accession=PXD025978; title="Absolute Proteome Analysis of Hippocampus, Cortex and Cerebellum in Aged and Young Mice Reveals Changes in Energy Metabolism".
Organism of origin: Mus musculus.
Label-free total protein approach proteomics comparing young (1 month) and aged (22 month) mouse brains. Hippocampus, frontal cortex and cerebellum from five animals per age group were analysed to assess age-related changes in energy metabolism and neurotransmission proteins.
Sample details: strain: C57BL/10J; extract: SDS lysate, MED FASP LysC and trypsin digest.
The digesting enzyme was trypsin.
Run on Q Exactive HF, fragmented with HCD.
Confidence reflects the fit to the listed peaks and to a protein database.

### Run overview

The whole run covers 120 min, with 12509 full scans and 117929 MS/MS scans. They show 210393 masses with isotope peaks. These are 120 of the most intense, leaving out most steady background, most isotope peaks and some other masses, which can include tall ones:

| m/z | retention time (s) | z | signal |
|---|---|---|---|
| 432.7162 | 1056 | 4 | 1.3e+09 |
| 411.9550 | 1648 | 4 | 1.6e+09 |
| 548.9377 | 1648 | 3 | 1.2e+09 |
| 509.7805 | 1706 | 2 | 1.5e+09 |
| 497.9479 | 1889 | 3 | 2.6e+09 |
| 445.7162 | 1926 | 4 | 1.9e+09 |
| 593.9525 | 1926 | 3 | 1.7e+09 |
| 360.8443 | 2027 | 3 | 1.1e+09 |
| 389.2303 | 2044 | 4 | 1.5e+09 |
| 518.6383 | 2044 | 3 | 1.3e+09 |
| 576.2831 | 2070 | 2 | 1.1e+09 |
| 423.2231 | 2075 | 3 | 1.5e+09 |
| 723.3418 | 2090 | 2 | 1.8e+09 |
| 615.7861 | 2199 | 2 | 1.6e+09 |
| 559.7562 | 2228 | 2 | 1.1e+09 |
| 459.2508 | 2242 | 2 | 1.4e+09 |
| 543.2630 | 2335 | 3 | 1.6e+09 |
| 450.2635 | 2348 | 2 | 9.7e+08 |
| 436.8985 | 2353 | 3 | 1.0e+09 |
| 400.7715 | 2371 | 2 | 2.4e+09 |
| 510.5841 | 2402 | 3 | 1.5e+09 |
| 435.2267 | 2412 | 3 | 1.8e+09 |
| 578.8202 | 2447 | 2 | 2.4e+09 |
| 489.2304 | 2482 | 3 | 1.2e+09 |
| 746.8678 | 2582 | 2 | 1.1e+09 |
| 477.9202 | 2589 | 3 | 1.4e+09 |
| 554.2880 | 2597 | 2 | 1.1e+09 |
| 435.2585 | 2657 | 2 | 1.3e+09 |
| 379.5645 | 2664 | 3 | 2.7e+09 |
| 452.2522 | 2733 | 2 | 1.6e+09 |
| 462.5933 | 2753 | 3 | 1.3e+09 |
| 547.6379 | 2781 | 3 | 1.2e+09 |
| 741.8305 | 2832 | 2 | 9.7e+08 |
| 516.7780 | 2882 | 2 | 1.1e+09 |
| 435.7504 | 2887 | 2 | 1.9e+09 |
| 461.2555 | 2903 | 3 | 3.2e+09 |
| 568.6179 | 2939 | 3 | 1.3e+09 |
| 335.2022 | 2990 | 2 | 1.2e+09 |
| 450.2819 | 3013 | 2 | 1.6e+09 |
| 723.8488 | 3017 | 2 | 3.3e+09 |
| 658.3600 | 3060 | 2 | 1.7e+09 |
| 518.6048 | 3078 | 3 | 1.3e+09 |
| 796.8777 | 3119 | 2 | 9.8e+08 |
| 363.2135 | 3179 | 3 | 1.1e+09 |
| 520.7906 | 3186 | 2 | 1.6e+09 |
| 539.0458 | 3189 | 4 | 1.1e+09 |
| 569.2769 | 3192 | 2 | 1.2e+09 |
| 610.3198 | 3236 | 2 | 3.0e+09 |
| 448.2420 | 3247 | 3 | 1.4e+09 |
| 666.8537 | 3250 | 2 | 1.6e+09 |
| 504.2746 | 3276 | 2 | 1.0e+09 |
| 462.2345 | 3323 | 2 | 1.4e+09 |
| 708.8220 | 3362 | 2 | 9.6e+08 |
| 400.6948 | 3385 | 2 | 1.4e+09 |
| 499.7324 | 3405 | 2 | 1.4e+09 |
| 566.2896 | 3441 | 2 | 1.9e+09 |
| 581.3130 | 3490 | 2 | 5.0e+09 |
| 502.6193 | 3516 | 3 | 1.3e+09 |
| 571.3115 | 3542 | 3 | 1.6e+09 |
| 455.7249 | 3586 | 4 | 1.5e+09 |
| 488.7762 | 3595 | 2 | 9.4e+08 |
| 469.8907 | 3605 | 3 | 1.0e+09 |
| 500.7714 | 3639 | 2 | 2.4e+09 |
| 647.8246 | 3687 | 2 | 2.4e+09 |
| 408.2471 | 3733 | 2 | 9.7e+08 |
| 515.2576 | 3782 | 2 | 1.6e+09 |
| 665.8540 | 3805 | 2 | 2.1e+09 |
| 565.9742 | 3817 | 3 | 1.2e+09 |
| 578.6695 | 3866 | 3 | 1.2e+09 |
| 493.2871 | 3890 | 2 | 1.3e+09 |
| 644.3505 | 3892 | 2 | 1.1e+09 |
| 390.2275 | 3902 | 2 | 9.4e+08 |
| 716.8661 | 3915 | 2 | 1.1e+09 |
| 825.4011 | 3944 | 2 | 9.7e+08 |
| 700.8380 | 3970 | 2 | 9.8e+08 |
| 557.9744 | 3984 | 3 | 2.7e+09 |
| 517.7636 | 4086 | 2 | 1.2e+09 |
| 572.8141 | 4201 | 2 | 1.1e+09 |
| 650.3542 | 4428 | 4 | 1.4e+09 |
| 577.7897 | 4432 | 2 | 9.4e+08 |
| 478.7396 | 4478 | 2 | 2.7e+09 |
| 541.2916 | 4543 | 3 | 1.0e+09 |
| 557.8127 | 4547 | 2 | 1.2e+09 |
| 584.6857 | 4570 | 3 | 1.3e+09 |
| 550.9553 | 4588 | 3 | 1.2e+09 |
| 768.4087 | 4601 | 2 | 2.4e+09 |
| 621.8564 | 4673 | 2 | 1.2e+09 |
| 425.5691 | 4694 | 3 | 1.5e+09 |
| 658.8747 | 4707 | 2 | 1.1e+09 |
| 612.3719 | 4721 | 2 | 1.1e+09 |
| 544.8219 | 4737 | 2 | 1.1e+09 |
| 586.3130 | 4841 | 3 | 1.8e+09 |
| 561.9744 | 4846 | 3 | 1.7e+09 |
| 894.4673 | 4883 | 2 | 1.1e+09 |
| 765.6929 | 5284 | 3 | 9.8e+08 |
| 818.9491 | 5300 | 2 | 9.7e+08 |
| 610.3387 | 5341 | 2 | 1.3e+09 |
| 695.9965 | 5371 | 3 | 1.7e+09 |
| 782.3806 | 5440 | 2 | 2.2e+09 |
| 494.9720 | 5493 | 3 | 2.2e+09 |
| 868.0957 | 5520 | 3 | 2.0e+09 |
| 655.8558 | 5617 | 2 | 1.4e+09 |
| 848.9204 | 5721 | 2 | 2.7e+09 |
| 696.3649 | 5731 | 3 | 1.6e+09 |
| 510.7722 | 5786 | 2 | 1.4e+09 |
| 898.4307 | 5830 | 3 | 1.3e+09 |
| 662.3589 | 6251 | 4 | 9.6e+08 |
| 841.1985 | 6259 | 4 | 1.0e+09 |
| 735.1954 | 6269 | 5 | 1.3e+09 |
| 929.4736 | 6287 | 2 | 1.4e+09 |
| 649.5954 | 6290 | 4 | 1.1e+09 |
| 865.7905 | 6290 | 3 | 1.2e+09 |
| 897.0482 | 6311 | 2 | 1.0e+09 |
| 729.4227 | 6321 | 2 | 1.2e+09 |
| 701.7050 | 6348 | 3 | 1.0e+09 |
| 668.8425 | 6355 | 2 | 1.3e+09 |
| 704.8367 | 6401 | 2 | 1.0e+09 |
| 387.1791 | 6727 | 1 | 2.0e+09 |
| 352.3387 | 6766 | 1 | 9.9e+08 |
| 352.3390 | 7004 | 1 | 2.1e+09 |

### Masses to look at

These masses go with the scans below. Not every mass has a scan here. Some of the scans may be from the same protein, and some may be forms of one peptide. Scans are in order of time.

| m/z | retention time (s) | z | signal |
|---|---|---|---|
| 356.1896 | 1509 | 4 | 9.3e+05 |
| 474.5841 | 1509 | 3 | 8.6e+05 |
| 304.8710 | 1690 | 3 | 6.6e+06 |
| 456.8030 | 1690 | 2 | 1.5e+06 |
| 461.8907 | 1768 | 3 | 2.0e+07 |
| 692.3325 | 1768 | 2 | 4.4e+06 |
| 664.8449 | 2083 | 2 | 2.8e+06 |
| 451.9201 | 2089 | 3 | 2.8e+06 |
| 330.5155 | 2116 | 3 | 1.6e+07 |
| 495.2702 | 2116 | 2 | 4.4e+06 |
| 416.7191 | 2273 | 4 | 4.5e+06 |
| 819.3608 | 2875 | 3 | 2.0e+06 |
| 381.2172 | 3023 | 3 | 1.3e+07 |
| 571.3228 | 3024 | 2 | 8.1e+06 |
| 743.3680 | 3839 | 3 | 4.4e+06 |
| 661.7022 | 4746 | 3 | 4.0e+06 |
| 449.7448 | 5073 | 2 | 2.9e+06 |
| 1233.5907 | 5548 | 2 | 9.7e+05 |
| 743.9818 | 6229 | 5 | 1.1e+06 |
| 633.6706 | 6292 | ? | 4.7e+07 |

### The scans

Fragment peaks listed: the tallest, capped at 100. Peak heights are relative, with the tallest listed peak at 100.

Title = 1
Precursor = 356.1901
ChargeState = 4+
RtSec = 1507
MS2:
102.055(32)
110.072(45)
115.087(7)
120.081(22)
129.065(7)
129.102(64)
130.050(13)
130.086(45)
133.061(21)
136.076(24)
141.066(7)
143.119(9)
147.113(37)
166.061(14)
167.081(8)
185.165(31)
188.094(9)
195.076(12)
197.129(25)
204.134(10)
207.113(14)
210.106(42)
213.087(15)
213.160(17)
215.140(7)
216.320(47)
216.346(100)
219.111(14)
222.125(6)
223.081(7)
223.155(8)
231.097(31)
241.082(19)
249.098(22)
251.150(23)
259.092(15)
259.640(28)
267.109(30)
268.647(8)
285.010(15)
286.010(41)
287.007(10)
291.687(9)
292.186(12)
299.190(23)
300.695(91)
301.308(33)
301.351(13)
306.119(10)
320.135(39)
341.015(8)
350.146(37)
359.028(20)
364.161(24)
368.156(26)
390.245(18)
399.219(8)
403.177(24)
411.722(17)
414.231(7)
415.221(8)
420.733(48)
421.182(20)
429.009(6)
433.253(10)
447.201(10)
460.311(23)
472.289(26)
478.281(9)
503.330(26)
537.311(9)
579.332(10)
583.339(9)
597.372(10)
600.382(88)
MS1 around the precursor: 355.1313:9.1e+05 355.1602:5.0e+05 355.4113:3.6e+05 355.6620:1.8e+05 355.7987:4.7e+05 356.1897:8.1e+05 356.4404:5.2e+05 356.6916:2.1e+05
Annotated peaks: {"102.055": "a1", "110.072": "Imm-H", "129.102": "y1-H2O", "130.086": "y1-NH3", "147.113": "y1", "249.098": "b2-H2O", "267.109": "b2", "291.687": "y5-H2O++", "300.695": "y5++", "350.146": "b3-H2O", "368.156": "b3", "390.245": "y3", "420.733": "y7-H2O++", "447.201": "b4-H2O", "503.330": "y4", "600.382": "y5"}
Best hit: EHTPVEEPLRSK
Posterior probability: 99%
Protein: Calmodulin-regulated spectrin-associated protein 1 (Camsap1, A2AHC3)

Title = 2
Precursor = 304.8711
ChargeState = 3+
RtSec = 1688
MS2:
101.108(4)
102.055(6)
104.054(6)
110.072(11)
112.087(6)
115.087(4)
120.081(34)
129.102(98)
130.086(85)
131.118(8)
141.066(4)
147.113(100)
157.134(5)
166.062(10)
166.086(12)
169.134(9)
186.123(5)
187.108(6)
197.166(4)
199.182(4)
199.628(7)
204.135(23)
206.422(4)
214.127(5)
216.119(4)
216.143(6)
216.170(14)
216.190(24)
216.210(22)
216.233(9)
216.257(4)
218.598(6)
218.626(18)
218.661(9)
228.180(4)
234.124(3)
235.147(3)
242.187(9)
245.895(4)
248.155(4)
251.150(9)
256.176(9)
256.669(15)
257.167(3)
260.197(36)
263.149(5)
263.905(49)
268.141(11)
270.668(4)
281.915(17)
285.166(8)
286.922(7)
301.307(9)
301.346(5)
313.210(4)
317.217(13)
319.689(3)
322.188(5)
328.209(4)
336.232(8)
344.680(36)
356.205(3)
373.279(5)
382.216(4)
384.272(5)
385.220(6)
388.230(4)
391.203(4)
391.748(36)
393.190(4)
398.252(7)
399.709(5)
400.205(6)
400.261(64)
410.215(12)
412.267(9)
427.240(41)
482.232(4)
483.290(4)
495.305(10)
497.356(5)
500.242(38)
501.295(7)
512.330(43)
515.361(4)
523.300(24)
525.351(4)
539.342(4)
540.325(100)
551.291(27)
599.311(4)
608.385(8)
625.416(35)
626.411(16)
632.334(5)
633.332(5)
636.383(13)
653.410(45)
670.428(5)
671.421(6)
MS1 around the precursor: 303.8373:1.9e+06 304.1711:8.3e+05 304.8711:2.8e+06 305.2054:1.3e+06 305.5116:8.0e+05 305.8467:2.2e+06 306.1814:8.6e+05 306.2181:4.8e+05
Annotated peaks: {"101.108": "Imm-K", "112.087": "Imm-R-NH3", "129.102": "y1-H2O", "130.086": "y1-NH3", "147.113": "y1", "199.628": "b3++", "235.147": "b4++", "242.187": "y2-H2O", "260.197": "y2", "270.668": "b5++", "336.232": "y6++", "356.205": "int(QRA)", "373.279": "y3", "391.748": "y7-NH3++", "398.252": "b3", "400.261": "y7++", "412.267": "int(RAAI)", "427.240": "int(QRAA)", "512.330": "a5", "515.361": "y5", "523.300": "b5-NH3", "540.325": "b5", "625.416": "a6", "636.383": "b6-NH3", "653.410": "b6"}
Best hit: LQRAAILK
Posterior probability: 99%
Protein: Large ribosomal subunit protein eL14 (Rpl14, Q9CR57)

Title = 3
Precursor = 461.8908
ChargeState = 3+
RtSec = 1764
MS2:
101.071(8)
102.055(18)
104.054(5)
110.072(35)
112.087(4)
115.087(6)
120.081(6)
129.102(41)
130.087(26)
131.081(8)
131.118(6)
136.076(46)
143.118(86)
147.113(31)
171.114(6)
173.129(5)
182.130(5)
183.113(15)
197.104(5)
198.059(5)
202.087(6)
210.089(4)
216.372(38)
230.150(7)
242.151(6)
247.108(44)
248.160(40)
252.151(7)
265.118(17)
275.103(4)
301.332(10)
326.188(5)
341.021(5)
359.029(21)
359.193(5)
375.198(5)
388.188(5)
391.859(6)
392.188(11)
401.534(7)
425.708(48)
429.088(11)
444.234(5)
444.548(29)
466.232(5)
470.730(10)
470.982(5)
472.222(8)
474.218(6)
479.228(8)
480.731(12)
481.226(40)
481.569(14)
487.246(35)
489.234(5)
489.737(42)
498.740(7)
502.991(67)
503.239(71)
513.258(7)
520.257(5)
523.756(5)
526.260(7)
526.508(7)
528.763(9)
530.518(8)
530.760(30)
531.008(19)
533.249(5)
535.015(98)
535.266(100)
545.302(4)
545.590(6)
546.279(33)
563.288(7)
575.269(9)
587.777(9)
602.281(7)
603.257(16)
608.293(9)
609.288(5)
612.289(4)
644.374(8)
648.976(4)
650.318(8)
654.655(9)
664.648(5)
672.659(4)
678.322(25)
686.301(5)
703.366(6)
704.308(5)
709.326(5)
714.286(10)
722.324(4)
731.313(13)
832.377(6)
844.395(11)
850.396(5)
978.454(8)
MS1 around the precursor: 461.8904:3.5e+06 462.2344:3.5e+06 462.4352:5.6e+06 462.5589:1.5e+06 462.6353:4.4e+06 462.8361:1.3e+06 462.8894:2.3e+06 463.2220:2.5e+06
Annotated peaks: {"101.071": "Imm-Q", "102.055": "a1", "104.054": "Imm-M", "112.087": "Imm-R-NH3", "129.102": "y1-H2O", "130.087": "y1-NH3", "136.076": "Imm-Y", "147.113": "y1", "230.150": "y2-H2O", "248.160": "y2", "265.118": "a2", "275.103": "b2-H2O", "359.193": "y3-H2O", "388.188": "b3-H2O", "425.708": "y7++", "480.731": "y8-H2O++", "481.226": "y8-NH3++", "489.737": "y8++", "546.279": "y9++"}
Best hit: EYLQGRMEETK
Posterior probability: 99%
Protein: Protein FAM210A (Fam210a, Q8BGY7)

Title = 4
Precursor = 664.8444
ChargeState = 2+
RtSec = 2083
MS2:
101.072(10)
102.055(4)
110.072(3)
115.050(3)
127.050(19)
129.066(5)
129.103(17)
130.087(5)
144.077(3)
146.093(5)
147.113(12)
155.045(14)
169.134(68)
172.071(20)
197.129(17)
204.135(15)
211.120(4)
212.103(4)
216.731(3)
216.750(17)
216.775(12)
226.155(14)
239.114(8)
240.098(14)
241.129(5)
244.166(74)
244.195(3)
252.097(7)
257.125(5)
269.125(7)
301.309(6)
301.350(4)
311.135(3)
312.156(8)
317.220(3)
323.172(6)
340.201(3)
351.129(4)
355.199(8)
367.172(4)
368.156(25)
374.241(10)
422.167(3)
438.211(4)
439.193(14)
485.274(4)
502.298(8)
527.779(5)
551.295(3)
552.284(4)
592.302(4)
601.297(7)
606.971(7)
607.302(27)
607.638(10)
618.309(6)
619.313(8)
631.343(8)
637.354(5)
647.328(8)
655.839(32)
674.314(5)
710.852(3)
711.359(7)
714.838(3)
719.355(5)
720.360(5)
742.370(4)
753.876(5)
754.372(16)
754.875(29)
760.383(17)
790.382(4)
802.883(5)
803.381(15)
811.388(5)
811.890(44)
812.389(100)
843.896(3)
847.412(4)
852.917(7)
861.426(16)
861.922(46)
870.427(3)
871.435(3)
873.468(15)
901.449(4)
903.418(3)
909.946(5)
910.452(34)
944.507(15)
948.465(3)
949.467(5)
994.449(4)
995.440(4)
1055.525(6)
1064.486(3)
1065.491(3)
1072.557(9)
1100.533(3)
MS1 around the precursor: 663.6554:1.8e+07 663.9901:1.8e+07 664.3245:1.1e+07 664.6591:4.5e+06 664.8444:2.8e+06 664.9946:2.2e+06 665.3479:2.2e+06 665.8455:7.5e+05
Annotated peaks: {"101.072": "a1", "102.055": "Imm-E", "129.103": "y1-H2O", "130.087": "y1-NH3", "147.113": "y1", "204.135": "y2", "239.114": "b2-H2O", "240.098": "b2-NH3", "257.125": "b2", "317.220": "y3", "367.172": "b3-H2O", "368.156": "b3-NH3", "374.241": "y4", "438.211": "b4-H2O", "439.193": "b4-NH3", "485.274": "y5-NH3", "502.298": "y5", "527.779": "y10-H2O++", "551.295": "b5-H2O", "552.284": "b5-NH3", "592.302": "y11-NH3++", "631.343": "y6", "655.839": "prec-H2O++", "742.370": "y7-H2O", "760.383": "y7", "873.468": "y8", "944.507": "y9", "994.449": "b9-H2O", "995.440": "b9-NH3", "1072.557": "y10"}
Best hit: QQQALEEQGLGK
Posterior probability: 99%
Protein: Calmodulin-regulated spectrin-associated protein 1 (Camsap1, A2AHC3)

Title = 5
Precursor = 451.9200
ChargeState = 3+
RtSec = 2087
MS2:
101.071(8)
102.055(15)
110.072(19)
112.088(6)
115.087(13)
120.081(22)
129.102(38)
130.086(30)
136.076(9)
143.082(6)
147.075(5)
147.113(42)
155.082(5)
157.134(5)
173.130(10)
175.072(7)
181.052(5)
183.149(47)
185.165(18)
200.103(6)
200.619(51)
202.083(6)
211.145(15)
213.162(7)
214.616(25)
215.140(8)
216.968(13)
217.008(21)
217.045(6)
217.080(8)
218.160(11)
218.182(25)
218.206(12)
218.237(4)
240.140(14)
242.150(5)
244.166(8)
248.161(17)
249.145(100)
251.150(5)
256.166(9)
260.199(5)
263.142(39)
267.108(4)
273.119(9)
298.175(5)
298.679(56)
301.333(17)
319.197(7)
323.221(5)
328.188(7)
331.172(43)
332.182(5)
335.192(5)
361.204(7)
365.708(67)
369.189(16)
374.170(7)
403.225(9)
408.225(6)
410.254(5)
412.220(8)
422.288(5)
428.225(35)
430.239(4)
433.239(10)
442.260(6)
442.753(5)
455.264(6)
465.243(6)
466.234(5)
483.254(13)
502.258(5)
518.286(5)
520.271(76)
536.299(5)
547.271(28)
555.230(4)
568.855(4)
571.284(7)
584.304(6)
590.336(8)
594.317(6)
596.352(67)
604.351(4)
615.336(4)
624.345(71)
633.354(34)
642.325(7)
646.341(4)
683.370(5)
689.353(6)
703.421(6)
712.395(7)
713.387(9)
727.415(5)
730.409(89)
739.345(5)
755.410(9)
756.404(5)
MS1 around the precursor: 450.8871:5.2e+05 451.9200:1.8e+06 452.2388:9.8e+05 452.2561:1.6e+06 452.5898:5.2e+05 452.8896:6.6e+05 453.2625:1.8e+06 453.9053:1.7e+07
Annotated peaks: {"112.088": "Imm-R-NH3", "129.102": "y1-H2O", "130.086": "y1-NH3", "147.075": "a2", "147.113": "y1", "175.072": "b2", "183.149": "int(PI-CO)", "202.083": "int(SN)", "211.145": "int(PI)", "214.616": "b4++", "248.161": "y2", "263.142": "b5++", "273.119": "int(SNA)", "298.175": "int(PIS)", "319.197": "y3", "331.172": "b3", "361.204": "b7++", "365.708": "y7++", "412.220": "int(PISN)", "428.225": "b4", "433.239": "y4", "483.254": "int(PISNA)", "502.258": "y5-H2O", "518.286": "b10++", "520.271": "y5", "584.304": "int(PISNAT)", "596.352": "a6", "624.345": "b6", "633.354": "y6", "712.395": "y7-H2O", "713.387": "y7-NH3", "730.409": "y7"}
Best hit: SSRPPVPISNATK
Posterior probability: 99%
Protein: Calmodulin-regulated spectrin-associated protein 1 (Camsap1, A2AHC3)

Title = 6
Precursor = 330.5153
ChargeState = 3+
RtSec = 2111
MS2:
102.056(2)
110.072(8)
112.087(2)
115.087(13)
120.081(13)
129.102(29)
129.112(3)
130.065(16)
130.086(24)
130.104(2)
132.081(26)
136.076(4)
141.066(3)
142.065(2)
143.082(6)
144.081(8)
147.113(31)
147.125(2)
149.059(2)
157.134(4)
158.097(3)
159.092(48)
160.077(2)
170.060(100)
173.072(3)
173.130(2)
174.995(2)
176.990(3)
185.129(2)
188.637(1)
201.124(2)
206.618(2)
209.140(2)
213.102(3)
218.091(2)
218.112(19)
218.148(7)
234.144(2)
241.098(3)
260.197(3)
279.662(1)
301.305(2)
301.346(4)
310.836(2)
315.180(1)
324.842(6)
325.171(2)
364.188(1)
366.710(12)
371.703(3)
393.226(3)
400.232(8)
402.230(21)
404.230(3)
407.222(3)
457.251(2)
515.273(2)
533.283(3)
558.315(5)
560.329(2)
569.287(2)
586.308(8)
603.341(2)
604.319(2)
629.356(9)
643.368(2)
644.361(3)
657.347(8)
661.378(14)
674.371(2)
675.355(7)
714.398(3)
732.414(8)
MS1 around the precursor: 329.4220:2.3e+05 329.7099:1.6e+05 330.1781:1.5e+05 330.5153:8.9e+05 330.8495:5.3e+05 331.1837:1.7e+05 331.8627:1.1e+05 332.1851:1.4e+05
Annotated peaks: {"112.087": "Imm-R-NH3", "129.102": "y1-H2O", "129.112": "Imm-R", "130.086": "y1-NH3", "147.113": "y1", "159.092": "Imm-W", "201.124": "y2-NH3", "218.148": "y2", "324.842": "prec-NH3+++", "366.710": "y6++", "393.226": "y7-H2O++", "400.232": "int(AATR)", "402.230": "y7++", "404.230": "y3", "515.273": "int(ATRW)", "558.315": "a5", "560.329": "y4", "569.287": "b5-NH3", "586.308": "b5", "643.368": "y5-H2O", "661.378": "y5", "714.398": "y6-H2O", "732.414": "y6"}
Best hit: WAATRWAK
Posterior probability: 99%
Protein: Large ribosomal subunit protein eL14 (Rpl14, Q9CR57)

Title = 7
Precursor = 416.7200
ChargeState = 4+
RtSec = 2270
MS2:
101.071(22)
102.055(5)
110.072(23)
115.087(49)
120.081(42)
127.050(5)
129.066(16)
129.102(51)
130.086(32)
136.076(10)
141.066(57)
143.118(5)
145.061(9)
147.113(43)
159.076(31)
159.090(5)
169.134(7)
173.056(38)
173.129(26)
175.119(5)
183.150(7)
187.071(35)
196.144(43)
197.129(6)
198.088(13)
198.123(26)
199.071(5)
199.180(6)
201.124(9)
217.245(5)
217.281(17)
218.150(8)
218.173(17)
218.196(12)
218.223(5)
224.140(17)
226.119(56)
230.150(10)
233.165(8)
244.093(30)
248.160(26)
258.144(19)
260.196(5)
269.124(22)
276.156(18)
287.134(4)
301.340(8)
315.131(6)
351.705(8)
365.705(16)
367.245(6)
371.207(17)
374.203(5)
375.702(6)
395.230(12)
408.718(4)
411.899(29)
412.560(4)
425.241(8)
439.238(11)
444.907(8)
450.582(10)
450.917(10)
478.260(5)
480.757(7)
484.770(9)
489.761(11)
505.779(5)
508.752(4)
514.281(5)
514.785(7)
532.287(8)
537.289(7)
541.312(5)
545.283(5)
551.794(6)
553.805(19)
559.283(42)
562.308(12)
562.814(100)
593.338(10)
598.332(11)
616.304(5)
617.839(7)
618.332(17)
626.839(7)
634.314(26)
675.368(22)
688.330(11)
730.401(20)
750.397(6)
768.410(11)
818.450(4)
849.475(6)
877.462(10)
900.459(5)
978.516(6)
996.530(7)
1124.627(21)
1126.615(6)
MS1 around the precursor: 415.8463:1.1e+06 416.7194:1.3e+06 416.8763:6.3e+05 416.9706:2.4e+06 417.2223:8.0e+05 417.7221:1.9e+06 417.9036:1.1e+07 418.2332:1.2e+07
Annotated peaks: {"101.071": "Imm-Q", "102.055": "Imm-E", "110.072": "Imm-H", "120.081": "Imm-F", "129.102": "y1-H2O", "130.086": "y1-NH3", "147.113": "y1", "159.076": "a2", "187.071": "b2", "226.119": "int(GAP)", "230.150": "y2-H2O", "244.093": "b3", "248.160": "y2", "287.134": "a4", "315.131": "b4", "367.245": "int(PLR)", "395.230": "y3", "450.582": "y11+++", "450.917": "y11+++ isotope", "505.779": "y8-NH3++", "514.281": "y4-H2O", "532.287": "y4", "553.805": "y9-H2O++", "562.814": "y9++", "593.338": "int(PLRPE)", "617.839": "y10-H2O++", "618.332": "y10-NH3++", "626.839": "y10++", "675.368": "y11++", "730.401": "int(PLRPEH)", "1124.627": "y9"}
Best hit: ADGAPQPLRPEHFTK
Posterior probability: 99%
Protein: Calmodulin-regulated spectrin-associated protein 1 (Camsap1, A2AHC3)

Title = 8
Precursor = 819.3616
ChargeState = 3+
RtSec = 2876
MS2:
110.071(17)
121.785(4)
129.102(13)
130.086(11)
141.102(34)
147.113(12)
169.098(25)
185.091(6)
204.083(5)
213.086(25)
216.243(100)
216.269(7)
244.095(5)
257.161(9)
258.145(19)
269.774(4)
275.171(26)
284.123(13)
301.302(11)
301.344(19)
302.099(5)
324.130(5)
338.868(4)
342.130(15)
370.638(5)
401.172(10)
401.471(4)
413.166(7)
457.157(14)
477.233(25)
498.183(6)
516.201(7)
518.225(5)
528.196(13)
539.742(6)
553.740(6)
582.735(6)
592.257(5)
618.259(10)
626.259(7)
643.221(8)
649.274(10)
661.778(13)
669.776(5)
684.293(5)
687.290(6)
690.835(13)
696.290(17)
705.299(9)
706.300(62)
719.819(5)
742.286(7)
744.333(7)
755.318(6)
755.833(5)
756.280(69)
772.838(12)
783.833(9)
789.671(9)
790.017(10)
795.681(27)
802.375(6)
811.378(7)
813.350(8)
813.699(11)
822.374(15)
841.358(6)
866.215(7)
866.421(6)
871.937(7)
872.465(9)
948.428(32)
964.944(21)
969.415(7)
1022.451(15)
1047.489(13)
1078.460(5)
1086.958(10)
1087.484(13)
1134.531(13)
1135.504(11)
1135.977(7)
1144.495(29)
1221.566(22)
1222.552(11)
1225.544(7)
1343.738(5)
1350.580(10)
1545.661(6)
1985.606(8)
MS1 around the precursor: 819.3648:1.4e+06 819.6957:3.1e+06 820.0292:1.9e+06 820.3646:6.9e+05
Annotated peaks: {"110.071": "Imm-H", "129.102": "y1-H2O", "130.086": "y1-NH3", "141.102": "a2", "147.113": "y1", "169.098": "b2", "185.091": "int(PD-CO)", "213.086": "int(PD)", "244.095": "int(DQ)", "257.161": "y2-H2O", "258.145": "y2-NH3", "275.171": "y2", "284.123": "b3", "302.099": "int(EDG)", "324.130": "int(GHE)", "342.130": "int(PDE)", "413.166": "b4", "457.157": "int(PDED)", "477.233": "y4", "528.196": "b5", "553.740": "b11++", "592.257": "y5", "618.259": "b12++", "643.221": "int(PDEDGE)", "649.274": "y6", "661.778": "b13++", "696.290": "b14-H2O++", "705.299": "b14++", "706.300": "y7", "744.333": "y14++", "772.838": "y15++", "795.681": "y23+++", "813.350": "prec-H2O+++", "813.699": "prec-NH3+++", "822.374": "y16++", "948.428": "y9", "964.944": "y19++", "969.415": "b10", "1022.451": "y20++", "1047.489": "y10", "1078.460": "y21-NH3++", "1134.531": "y11", "1135.504": "y22-H2O++", "1135.977": "y22-NH3++", "1144.495": "y22++", "1221.566": "y12", "1350.580": "y13"}
Best hit: APDEDGEVVGHESSVELGGDSDQK
Posterior probability: 99%
Protein: Calmodulin-regulated spectrin-associated protein 1 (Camsap1, A2AHC3)

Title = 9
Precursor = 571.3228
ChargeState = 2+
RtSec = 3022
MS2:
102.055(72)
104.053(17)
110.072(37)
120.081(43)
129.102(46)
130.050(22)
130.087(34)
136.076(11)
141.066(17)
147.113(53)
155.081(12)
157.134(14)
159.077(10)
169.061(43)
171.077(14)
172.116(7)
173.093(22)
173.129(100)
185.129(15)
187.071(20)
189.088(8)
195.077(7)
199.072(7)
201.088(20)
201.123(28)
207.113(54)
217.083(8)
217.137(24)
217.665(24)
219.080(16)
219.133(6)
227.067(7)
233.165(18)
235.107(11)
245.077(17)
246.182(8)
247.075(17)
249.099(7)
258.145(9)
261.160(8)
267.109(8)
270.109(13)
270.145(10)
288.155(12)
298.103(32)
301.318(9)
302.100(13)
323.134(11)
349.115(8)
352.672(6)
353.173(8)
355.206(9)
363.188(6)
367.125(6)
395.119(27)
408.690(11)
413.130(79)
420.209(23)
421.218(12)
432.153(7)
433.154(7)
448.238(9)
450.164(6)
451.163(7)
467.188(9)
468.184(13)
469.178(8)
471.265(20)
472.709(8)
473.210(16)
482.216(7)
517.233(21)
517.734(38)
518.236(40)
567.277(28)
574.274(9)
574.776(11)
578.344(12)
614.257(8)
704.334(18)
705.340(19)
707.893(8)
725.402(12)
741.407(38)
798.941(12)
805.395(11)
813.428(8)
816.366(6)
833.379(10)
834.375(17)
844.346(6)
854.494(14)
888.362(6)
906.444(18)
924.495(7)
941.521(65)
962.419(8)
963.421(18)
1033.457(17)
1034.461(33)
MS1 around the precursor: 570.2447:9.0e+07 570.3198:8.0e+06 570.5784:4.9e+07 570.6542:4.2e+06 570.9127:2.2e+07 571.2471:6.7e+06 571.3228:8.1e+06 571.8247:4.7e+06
Annotated peaks: {"120.081": "Imm-F", "129.102": "y1-H2O", "130.087": "y1-NH3", "136.076": "Imm-Y", "147.113": "y1", "173.129": "a2", "201.123": "b2", "270.145": "b3-H2O", "288.155": "b3", "471.265": "y7++", "578.344": "y4", "741.407": "y5", "854.494": "y6", "924.495": "y7-NH3", "941.521": "y7"}
Best hit: SISLYQRFK
Posterior probability: 98%
Protein: Protein FAM210A (Fam210a, Q8BGY7)
Probable co-eluting peptide: EGEDMIAEEHFGSEK (3+, m/z 569.91): b2 187.071, y3 363.188, y4 420.209, y5 567.277, y6 704.334, y7 833.379, y8 962.419, y9 1033.457

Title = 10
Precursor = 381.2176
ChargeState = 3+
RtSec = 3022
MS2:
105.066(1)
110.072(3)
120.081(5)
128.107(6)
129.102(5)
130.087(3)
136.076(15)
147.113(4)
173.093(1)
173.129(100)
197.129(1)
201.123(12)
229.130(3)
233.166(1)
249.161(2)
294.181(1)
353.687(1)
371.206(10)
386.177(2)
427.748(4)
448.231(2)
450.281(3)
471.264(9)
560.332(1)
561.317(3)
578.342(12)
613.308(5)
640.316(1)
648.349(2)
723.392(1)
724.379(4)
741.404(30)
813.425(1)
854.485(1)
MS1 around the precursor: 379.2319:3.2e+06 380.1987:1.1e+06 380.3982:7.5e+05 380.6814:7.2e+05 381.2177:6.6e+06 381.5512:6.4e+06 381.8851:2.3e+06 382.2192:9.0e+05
The same neutral mass as scan 9, in a different charge state and at about the same time. Recurring here: scan 9's b2, y1, y4, y5, y6 and y7++.
Annotated peaks: {"120.081": "Imm-F", "129.102": "y1-H2O", "130.087": "y1-NH3", "136.076": "Imm-Y", "147.113": "y1", "173.129": "a2", "201.123": "b2", "294.181": "y2", "371.206": "y5++", "427.748": "y6++", "448.231": "int(YQR)", "450.281": "y3", "471.264": "y7++", "560.332": "y4-H2O", "561.317": "y4-NH3", "578.342": "y4", "724.379": "y5-NH3", "741.404": "y5", "854.485": "y6"}
Best hit: SISLYQRFK
Posterior probability: 99%
Protein: Protein FAM210A (Fam210a, Q8BGY7)

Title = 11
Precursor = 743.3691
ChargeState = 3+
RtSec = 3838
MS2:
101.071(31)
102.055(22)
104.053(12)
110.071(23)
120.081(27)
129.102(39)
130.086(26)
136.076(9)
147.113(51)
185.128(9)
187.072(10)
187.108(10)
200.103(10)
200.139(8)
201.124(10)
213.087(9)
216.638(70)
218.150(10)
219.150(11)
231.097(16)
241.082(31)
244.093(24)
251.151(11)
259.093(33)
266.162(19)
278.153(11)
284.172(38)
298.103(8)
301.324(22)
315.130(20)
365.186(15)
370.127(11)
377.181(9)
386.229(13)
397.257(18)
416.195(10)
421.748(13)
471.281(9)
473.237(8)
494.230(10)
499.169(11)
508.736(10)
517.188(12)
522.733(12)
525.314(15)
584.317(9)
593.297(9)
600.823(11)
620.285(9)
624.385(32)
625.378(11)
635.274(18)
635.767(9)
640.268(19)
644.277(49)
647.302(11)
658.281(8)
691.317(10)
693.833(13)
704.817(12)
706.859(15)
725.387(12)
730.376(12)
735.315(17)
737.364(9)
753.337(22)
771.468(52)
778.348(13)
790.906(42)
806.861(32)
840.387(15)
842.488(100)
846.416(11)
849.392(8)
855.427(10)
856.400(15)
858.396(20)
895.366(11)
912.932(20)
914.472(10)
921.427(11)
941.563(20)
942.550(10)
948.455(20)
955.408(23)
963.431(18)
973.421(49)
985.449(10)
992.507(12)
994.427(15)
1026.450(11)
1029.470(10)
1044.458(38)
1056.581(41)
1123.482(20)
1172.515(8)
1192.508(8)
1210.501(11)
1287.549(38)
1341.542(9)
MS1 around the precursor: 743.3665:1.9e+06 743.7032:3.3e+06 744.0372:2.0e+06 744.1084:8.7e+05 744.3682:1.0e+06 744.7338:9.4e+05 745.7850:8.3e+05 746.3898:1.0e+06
Annotated peaks: {"101.071": "Imm-Q", "102.055": "a1", "110.071": "Imm-H", "120.081": "Imm-F", "129.102": "y1-H2O", "130.086": "y1-NH3", "147.113": "y1", "187.072": "int(DA)", "200.103": "int(AQ)", "201.124": "int(LS)", "231.097": "a2", "241.082": "b2-H2O", "244.093": "int(QD)", "251.151": "int(LH)", "259.093": "b2", "266.162": "y2-H2O", "284.172": "y2", "315.130": "int(DAQ)", "370.127": "b3-NH3", "377.181": "b6-H2O++", "386.229": "y6++", "397.257": "y3", "421.748": "y7++", "471.281": "y8++", "522.733": "b9++", "525.314": "y4", "584.317": "y10-NH3++", "624.385": "y5", "635.274": "b11-H2O++", "635.767": "b11-NH3++", "640.268": "b5-H2O", "644.277": "b11++", "658.281": "b5", "737.364": "prec-H2O+++", "840.387": "b7-H2O", "842.488": "y7", "858.396": "b7", "941.563": "y8", "955.408": "b8-H2O", "973.421": "b8", "1026.450": "b9-H2O", "1044.458": "b9", "1056.581": "y9", "1172.515": "b10", "1287.549": "b11"}
Best hit: EEQRDLSDAQDVAFVQLHK
Posterior probability: 99%
Protein: Calmodulin-regulated spectrin-associated protein 1 (Camsap1, A2AHC3)

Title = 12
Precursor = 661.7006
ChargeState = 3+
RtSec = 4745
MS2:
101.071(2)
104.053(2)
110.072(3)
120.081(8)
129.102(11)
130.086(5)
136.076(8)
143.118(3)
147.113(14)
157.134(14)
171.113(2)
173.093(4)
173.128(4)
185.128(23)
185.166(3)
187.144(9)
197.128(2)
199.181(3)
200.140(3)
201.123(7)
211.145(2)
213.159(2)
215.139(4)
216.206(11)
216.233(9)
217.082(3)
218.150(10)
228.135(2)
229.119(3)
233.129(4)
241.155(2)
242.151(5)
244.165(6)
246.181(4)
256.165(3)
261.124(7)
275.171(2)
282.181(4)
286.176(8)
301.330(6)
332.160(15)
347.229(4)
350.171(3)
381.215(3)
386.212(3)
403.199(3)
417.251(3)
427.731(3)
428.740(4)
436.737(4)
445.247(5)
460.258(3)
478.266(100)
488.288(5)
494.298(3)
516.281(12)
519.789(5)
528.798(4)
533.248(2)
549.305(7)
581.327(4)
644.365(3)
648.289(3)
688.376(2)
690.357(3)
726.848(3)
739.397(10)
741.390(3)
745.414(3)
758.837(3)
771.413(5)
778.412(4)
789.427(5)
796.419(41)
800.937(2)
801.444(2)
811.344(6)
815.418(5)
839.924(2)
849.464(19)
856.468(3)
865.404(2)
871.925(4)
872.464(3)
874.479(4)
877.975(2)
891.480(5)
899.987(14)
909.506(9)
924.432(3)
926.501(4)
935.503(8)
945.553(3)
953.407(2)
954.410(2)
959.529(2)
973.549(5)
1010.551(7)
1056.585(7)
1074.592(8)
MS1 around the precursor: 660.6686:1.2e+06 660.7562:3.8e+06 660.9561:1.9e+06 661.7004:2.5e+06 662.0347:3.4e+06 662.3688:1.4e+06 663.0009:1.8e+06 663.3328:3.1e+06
Annotated peaks: {"120.081": "Imm-F", "129.102": "y1-H2O", "130.086": "y1-NH3", "136.076": "Imm-Y", "143.118": "int(LG-CO)", "147.113": "y1", "157.134": "a2", "171.113": "int(LG)", "173.093": "int(AT)", "173.128": "int(TV-CO)", "185.128": "b2", "187.144": "int(TL-CO)", "197.128": "int(TL-H2O)", "201.123": "int(TV)", "215.139": "int(TL)", "228.135": "int(LGG)", "246.181": "y2", "286.176": "b3", "347.229": "y3", "428.740": "b8-H2O++", "478.266": "b9-H2O++", "494.298": "y4", "528.798": "b10-H2O++", "581.327": "y5", "688.376": "int(PARYTV)", "739.397": "y7", "778.412": "y8-H2O", "796.419": "y8", "800.937": "y15++", "801.444": "y15++ isotope", "849.464": "y16++", "856.468": "b8-H2O", "874.479": "b8", "899.987": "y17++", "909.506": "y9", "926.501": "y18-H2O++", "935.503": "y18++", "945.553": "a9", "973.549": "b9", "1010.551": "y10", "1056.585": "b10-H2O", "1074.592": "b10"}
Best hit: IATPARYTVTLGGTSFTVK
Posterior probability: 99%
Protein: Protein FAM210A (Fam210a, Q8BGY7)

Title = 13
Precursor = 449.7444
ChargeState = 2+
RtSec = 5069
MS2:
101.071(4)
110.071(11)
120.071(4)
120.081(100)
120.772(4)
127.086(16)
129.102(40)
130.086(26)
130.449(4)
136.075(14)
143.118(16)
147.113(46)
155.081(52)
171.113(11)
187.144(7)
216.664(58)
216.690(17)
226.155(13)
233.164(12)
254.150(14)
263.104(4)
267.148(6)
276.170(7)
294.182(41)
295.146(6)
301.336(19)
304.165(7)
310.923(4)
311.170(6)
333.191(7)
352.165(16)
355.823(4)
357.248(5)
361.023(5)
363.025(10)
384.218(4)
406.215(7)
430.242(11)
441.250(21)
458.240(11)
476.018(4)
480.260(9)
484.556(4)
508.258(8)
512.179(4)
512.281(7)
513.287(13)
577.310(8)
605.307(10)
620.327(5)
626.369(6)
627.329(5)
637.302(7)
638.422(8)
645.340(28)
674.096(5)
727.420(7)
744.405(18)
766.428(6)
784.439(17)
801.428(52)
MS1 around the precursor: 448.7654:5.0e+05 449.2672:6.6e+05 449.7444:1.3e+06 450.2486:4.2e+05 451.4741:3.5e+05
Annotated peaks: {"120.081": "Imm-F", "127.086": "a2", "129.102": "y1-H2O", "130.086": "y1-NH3", "147.113": "y1", "155.081": "b2", "226.155": "a3", "254.150": "b3", "267.148": "int(FF-CO)", "276.170": "y2-H2O", "294.182": "y2", "295.146": "int(FF)", "304.165": "int(VGF)", "311.170": "b4", "352.165": "int(GFF)", "430.242": "a5", "441.250": "y3", "458.240": "b5", "577.310": "a6", "605.307": "b6", "645.340": "y5", "744.405": "y6", "801.428": "y7"}
Best hit: PGVGFFFK
Posterior probability: 99%
Protein: Calmodulin-regulated spectrin-associated protein 1 (Camsap1, A2AHC3)

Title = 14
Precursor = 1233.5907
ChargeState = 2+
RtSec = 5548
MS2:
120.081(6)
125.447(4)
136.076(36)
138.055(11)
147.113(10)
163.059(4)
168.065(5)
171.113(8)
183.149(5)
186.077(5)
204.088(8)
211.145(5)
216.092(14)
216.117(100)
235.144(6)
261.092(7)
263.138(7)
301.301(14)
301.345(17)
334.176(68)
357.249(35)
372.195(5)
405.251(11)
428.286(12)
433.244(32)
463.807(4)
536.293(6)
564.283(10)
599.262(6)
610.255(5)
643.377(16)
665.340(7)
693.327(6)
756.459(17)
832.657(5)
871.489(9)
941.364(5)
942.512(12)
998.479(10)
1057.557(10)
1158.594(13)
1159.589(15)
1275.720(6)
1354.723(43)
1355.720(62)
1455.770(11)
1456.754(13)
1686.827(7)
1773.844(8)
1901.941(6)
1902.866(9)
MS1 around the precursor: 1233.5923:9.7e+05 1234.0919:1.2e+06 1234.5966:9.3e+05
Annotated peaks: {"136.076": "Imm-Y", "147.113": "y1", "171.113": "b2", "183.149": "int(PI-CO)", "211.145": "int(PI)", "235.144": "int(YV-CO)", "261.092": "int(ME)", "263.138": "int(YV)", "334.176": "b3", "357.249": "y3", "405.251": "a4", "428.286": "y4", "433.244": "b4", "536.293": "a5", "564.283": "b5", "599.262": "int(PVTDAD)", "643.377": "y6", "693.327": "b6", "756.459": "y7", "871.489": "y8", "1057.557": "y10", "1158.594": "y11", "1159.589": "y11 isotope", "1354.723": "y13", "1355.720": "y13 isotope", "1455.770": "y14"}
Best hit: GIYVMESDDTPVTDADLSQAPIK with an M+1 precursor
Posterior probability: 99%
Protein: Calmodulin-regulated spectrin-associated protein 1 (Camsap1, A2AHC3)

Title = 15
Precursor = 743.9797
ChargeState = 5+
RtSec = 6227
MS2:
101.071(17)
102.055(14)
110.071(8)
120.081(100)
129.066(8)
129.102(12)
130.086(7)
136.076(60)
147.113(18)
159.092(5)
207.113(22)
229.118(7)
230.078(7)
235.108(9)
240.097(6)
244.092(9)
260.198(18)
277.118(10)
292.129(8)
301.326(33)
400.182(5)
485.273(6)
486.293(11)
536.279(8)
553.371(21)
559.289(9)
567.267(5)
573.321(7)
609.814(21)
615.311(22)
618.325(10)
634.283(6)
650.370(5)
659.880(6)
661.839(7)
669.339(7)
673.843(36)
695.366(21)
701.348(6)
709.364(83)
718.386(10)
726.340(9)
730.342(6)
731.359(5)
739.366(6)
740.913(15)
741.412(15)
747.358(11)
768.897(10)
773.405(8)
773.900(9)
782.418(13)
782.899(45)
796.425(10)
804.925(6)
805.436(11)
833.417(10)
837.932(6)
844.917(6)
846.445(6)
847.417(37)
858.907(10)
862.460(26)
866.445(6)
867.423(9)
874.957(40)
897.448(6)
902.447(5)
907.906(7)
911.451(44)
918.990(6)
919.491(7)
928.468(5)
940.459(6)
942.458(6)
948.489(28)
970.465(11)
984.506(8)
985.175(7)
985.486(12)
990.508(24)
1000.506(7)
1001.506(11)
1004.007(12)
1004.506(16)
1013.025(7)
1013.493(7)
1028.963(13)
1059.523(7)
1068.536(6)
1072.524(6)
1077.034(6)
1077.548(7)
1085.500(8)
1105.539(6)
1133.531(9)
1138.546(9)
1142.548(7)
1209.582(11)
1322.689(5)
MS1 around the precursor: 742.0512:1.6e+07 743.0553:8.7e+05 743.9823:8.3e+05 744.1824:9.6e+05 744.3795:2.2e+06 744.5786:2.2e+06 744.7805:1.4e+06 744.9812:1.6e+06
Annotated peaks: {"101.071": "Imm-Q", "102.055": "Imm-E", "110.071": "Imm-H", "120.081": "Imm-F", "129.102": "y1-H2O", "130.086": "y1-NH3", "136.076": "Imm-Y", "147.113": "y1", "207.113": "a2", "235.108": "b2", "260.198": "y2", "292.129": "b3", "400.182": "int(GLDN)", "553.371": "y5", "634.283": "b6", "650.370": "y11-H2O++", "726.340": "int(PEDLRD)", "730.342": "b7-NH3", "740.913": "y12++", "741.412": "y12++ isotope", "747.358": "b7", "796.425": "y13-NH3++", "804.925": "y13++", "858.907": "b15++", "862.460": "y14++", "918.990": "y15++", "919.491": "y15++ isotope", "940.459": "b16++", "990.508": "y24+++"}
Best hit: AYGLDNIPEDLRDPFYIDQYEQEHIKPPVIK
Posterior probability: 90%
Protein: Calmodulin-regulated spectrin-associated protein 1 (Camsap1, A2AHC3)

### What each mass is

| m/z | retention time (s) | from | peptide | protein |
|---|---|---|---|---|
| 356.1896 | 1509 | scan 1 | EHTPVEEPLRSK | Camsap1 |
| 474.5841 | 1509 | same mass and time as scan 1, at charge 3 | EHTPVEEPLRSK | Camsap1 |
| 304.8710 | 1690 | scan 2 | LQRAAILK | Rpl14 |
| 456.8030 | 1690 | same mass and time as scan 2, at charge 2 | LQRAAILK | Rpl14 |
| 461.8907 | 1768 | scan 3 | EYLQGRMEETK | Fam210a |
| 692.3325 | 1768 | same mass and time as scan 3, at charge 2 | EYLQGRMEETK | Fam210a |
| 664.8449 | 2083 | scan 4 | QQQALEEQGLGK | Camsap1 |
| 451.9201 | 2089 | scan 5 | SSRPPVPISNATK | Camsap1 |
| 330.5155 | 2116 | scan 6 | WAATRWAK | Rpl14 |
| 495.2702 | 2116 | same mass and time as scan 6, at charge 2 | WAATRWAK | Rpl14 |
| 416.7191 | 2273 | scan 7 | ADGAPQPLRPEHFTK | Camsap1 |
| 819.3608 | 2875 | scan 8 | APDEDGEVVGHESSVELGGDSDQK | Camsap1 |
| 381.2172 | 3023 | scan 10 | SISLYQRFK | Fam210a |
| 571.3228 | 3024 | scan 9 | SISLYQRFK | Fam210a |
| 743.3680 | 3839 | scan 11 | EEQRDLSDAQDVAFVQLHK | Camsap1 |
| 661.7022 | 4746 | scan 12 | IATPARYTVTLGGTSFTVK | Fam210a |
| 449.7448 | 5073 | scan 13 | PGVGFFFK | Camsap1 |
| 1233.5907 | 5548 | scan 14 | GIYVMESDDTPVTDADLSQAPIK with an M+1 precursor | Camsap1 |
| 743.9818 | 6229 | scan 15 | AYGLDNIPEDLRDPFYIDQYEQEHIKPPVIK | Camsap1 |
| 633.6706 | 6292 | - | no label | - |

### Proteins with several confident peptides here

- Scans 1, 4, 5, 7, 8, 11, 13, 14 and 15: 9 peptides of Calmodulin-regulated spectrin-associated protein 1 (Camsap1, A2AHC3). These scans cover residues 49-79, 117-139, 356-368, 920-934, 958-976, 1200-1211, 1224-1255 and 1330-1341 of its 1581 residues.
- Scans 2 and 6: 2 peptides of Large ribosomal subunit protein eL14 (Rpl14, Q9CR57). These scans cover residues 86-93 and 130-137 of its 217 residues.
- Scans 3, 9, 10 and 12: 3 peptides of Protein FAM210A (Fam210a, Q8BGY7). These scans cover residues 120-128, 197-215 and 231-241 of its 273 residues.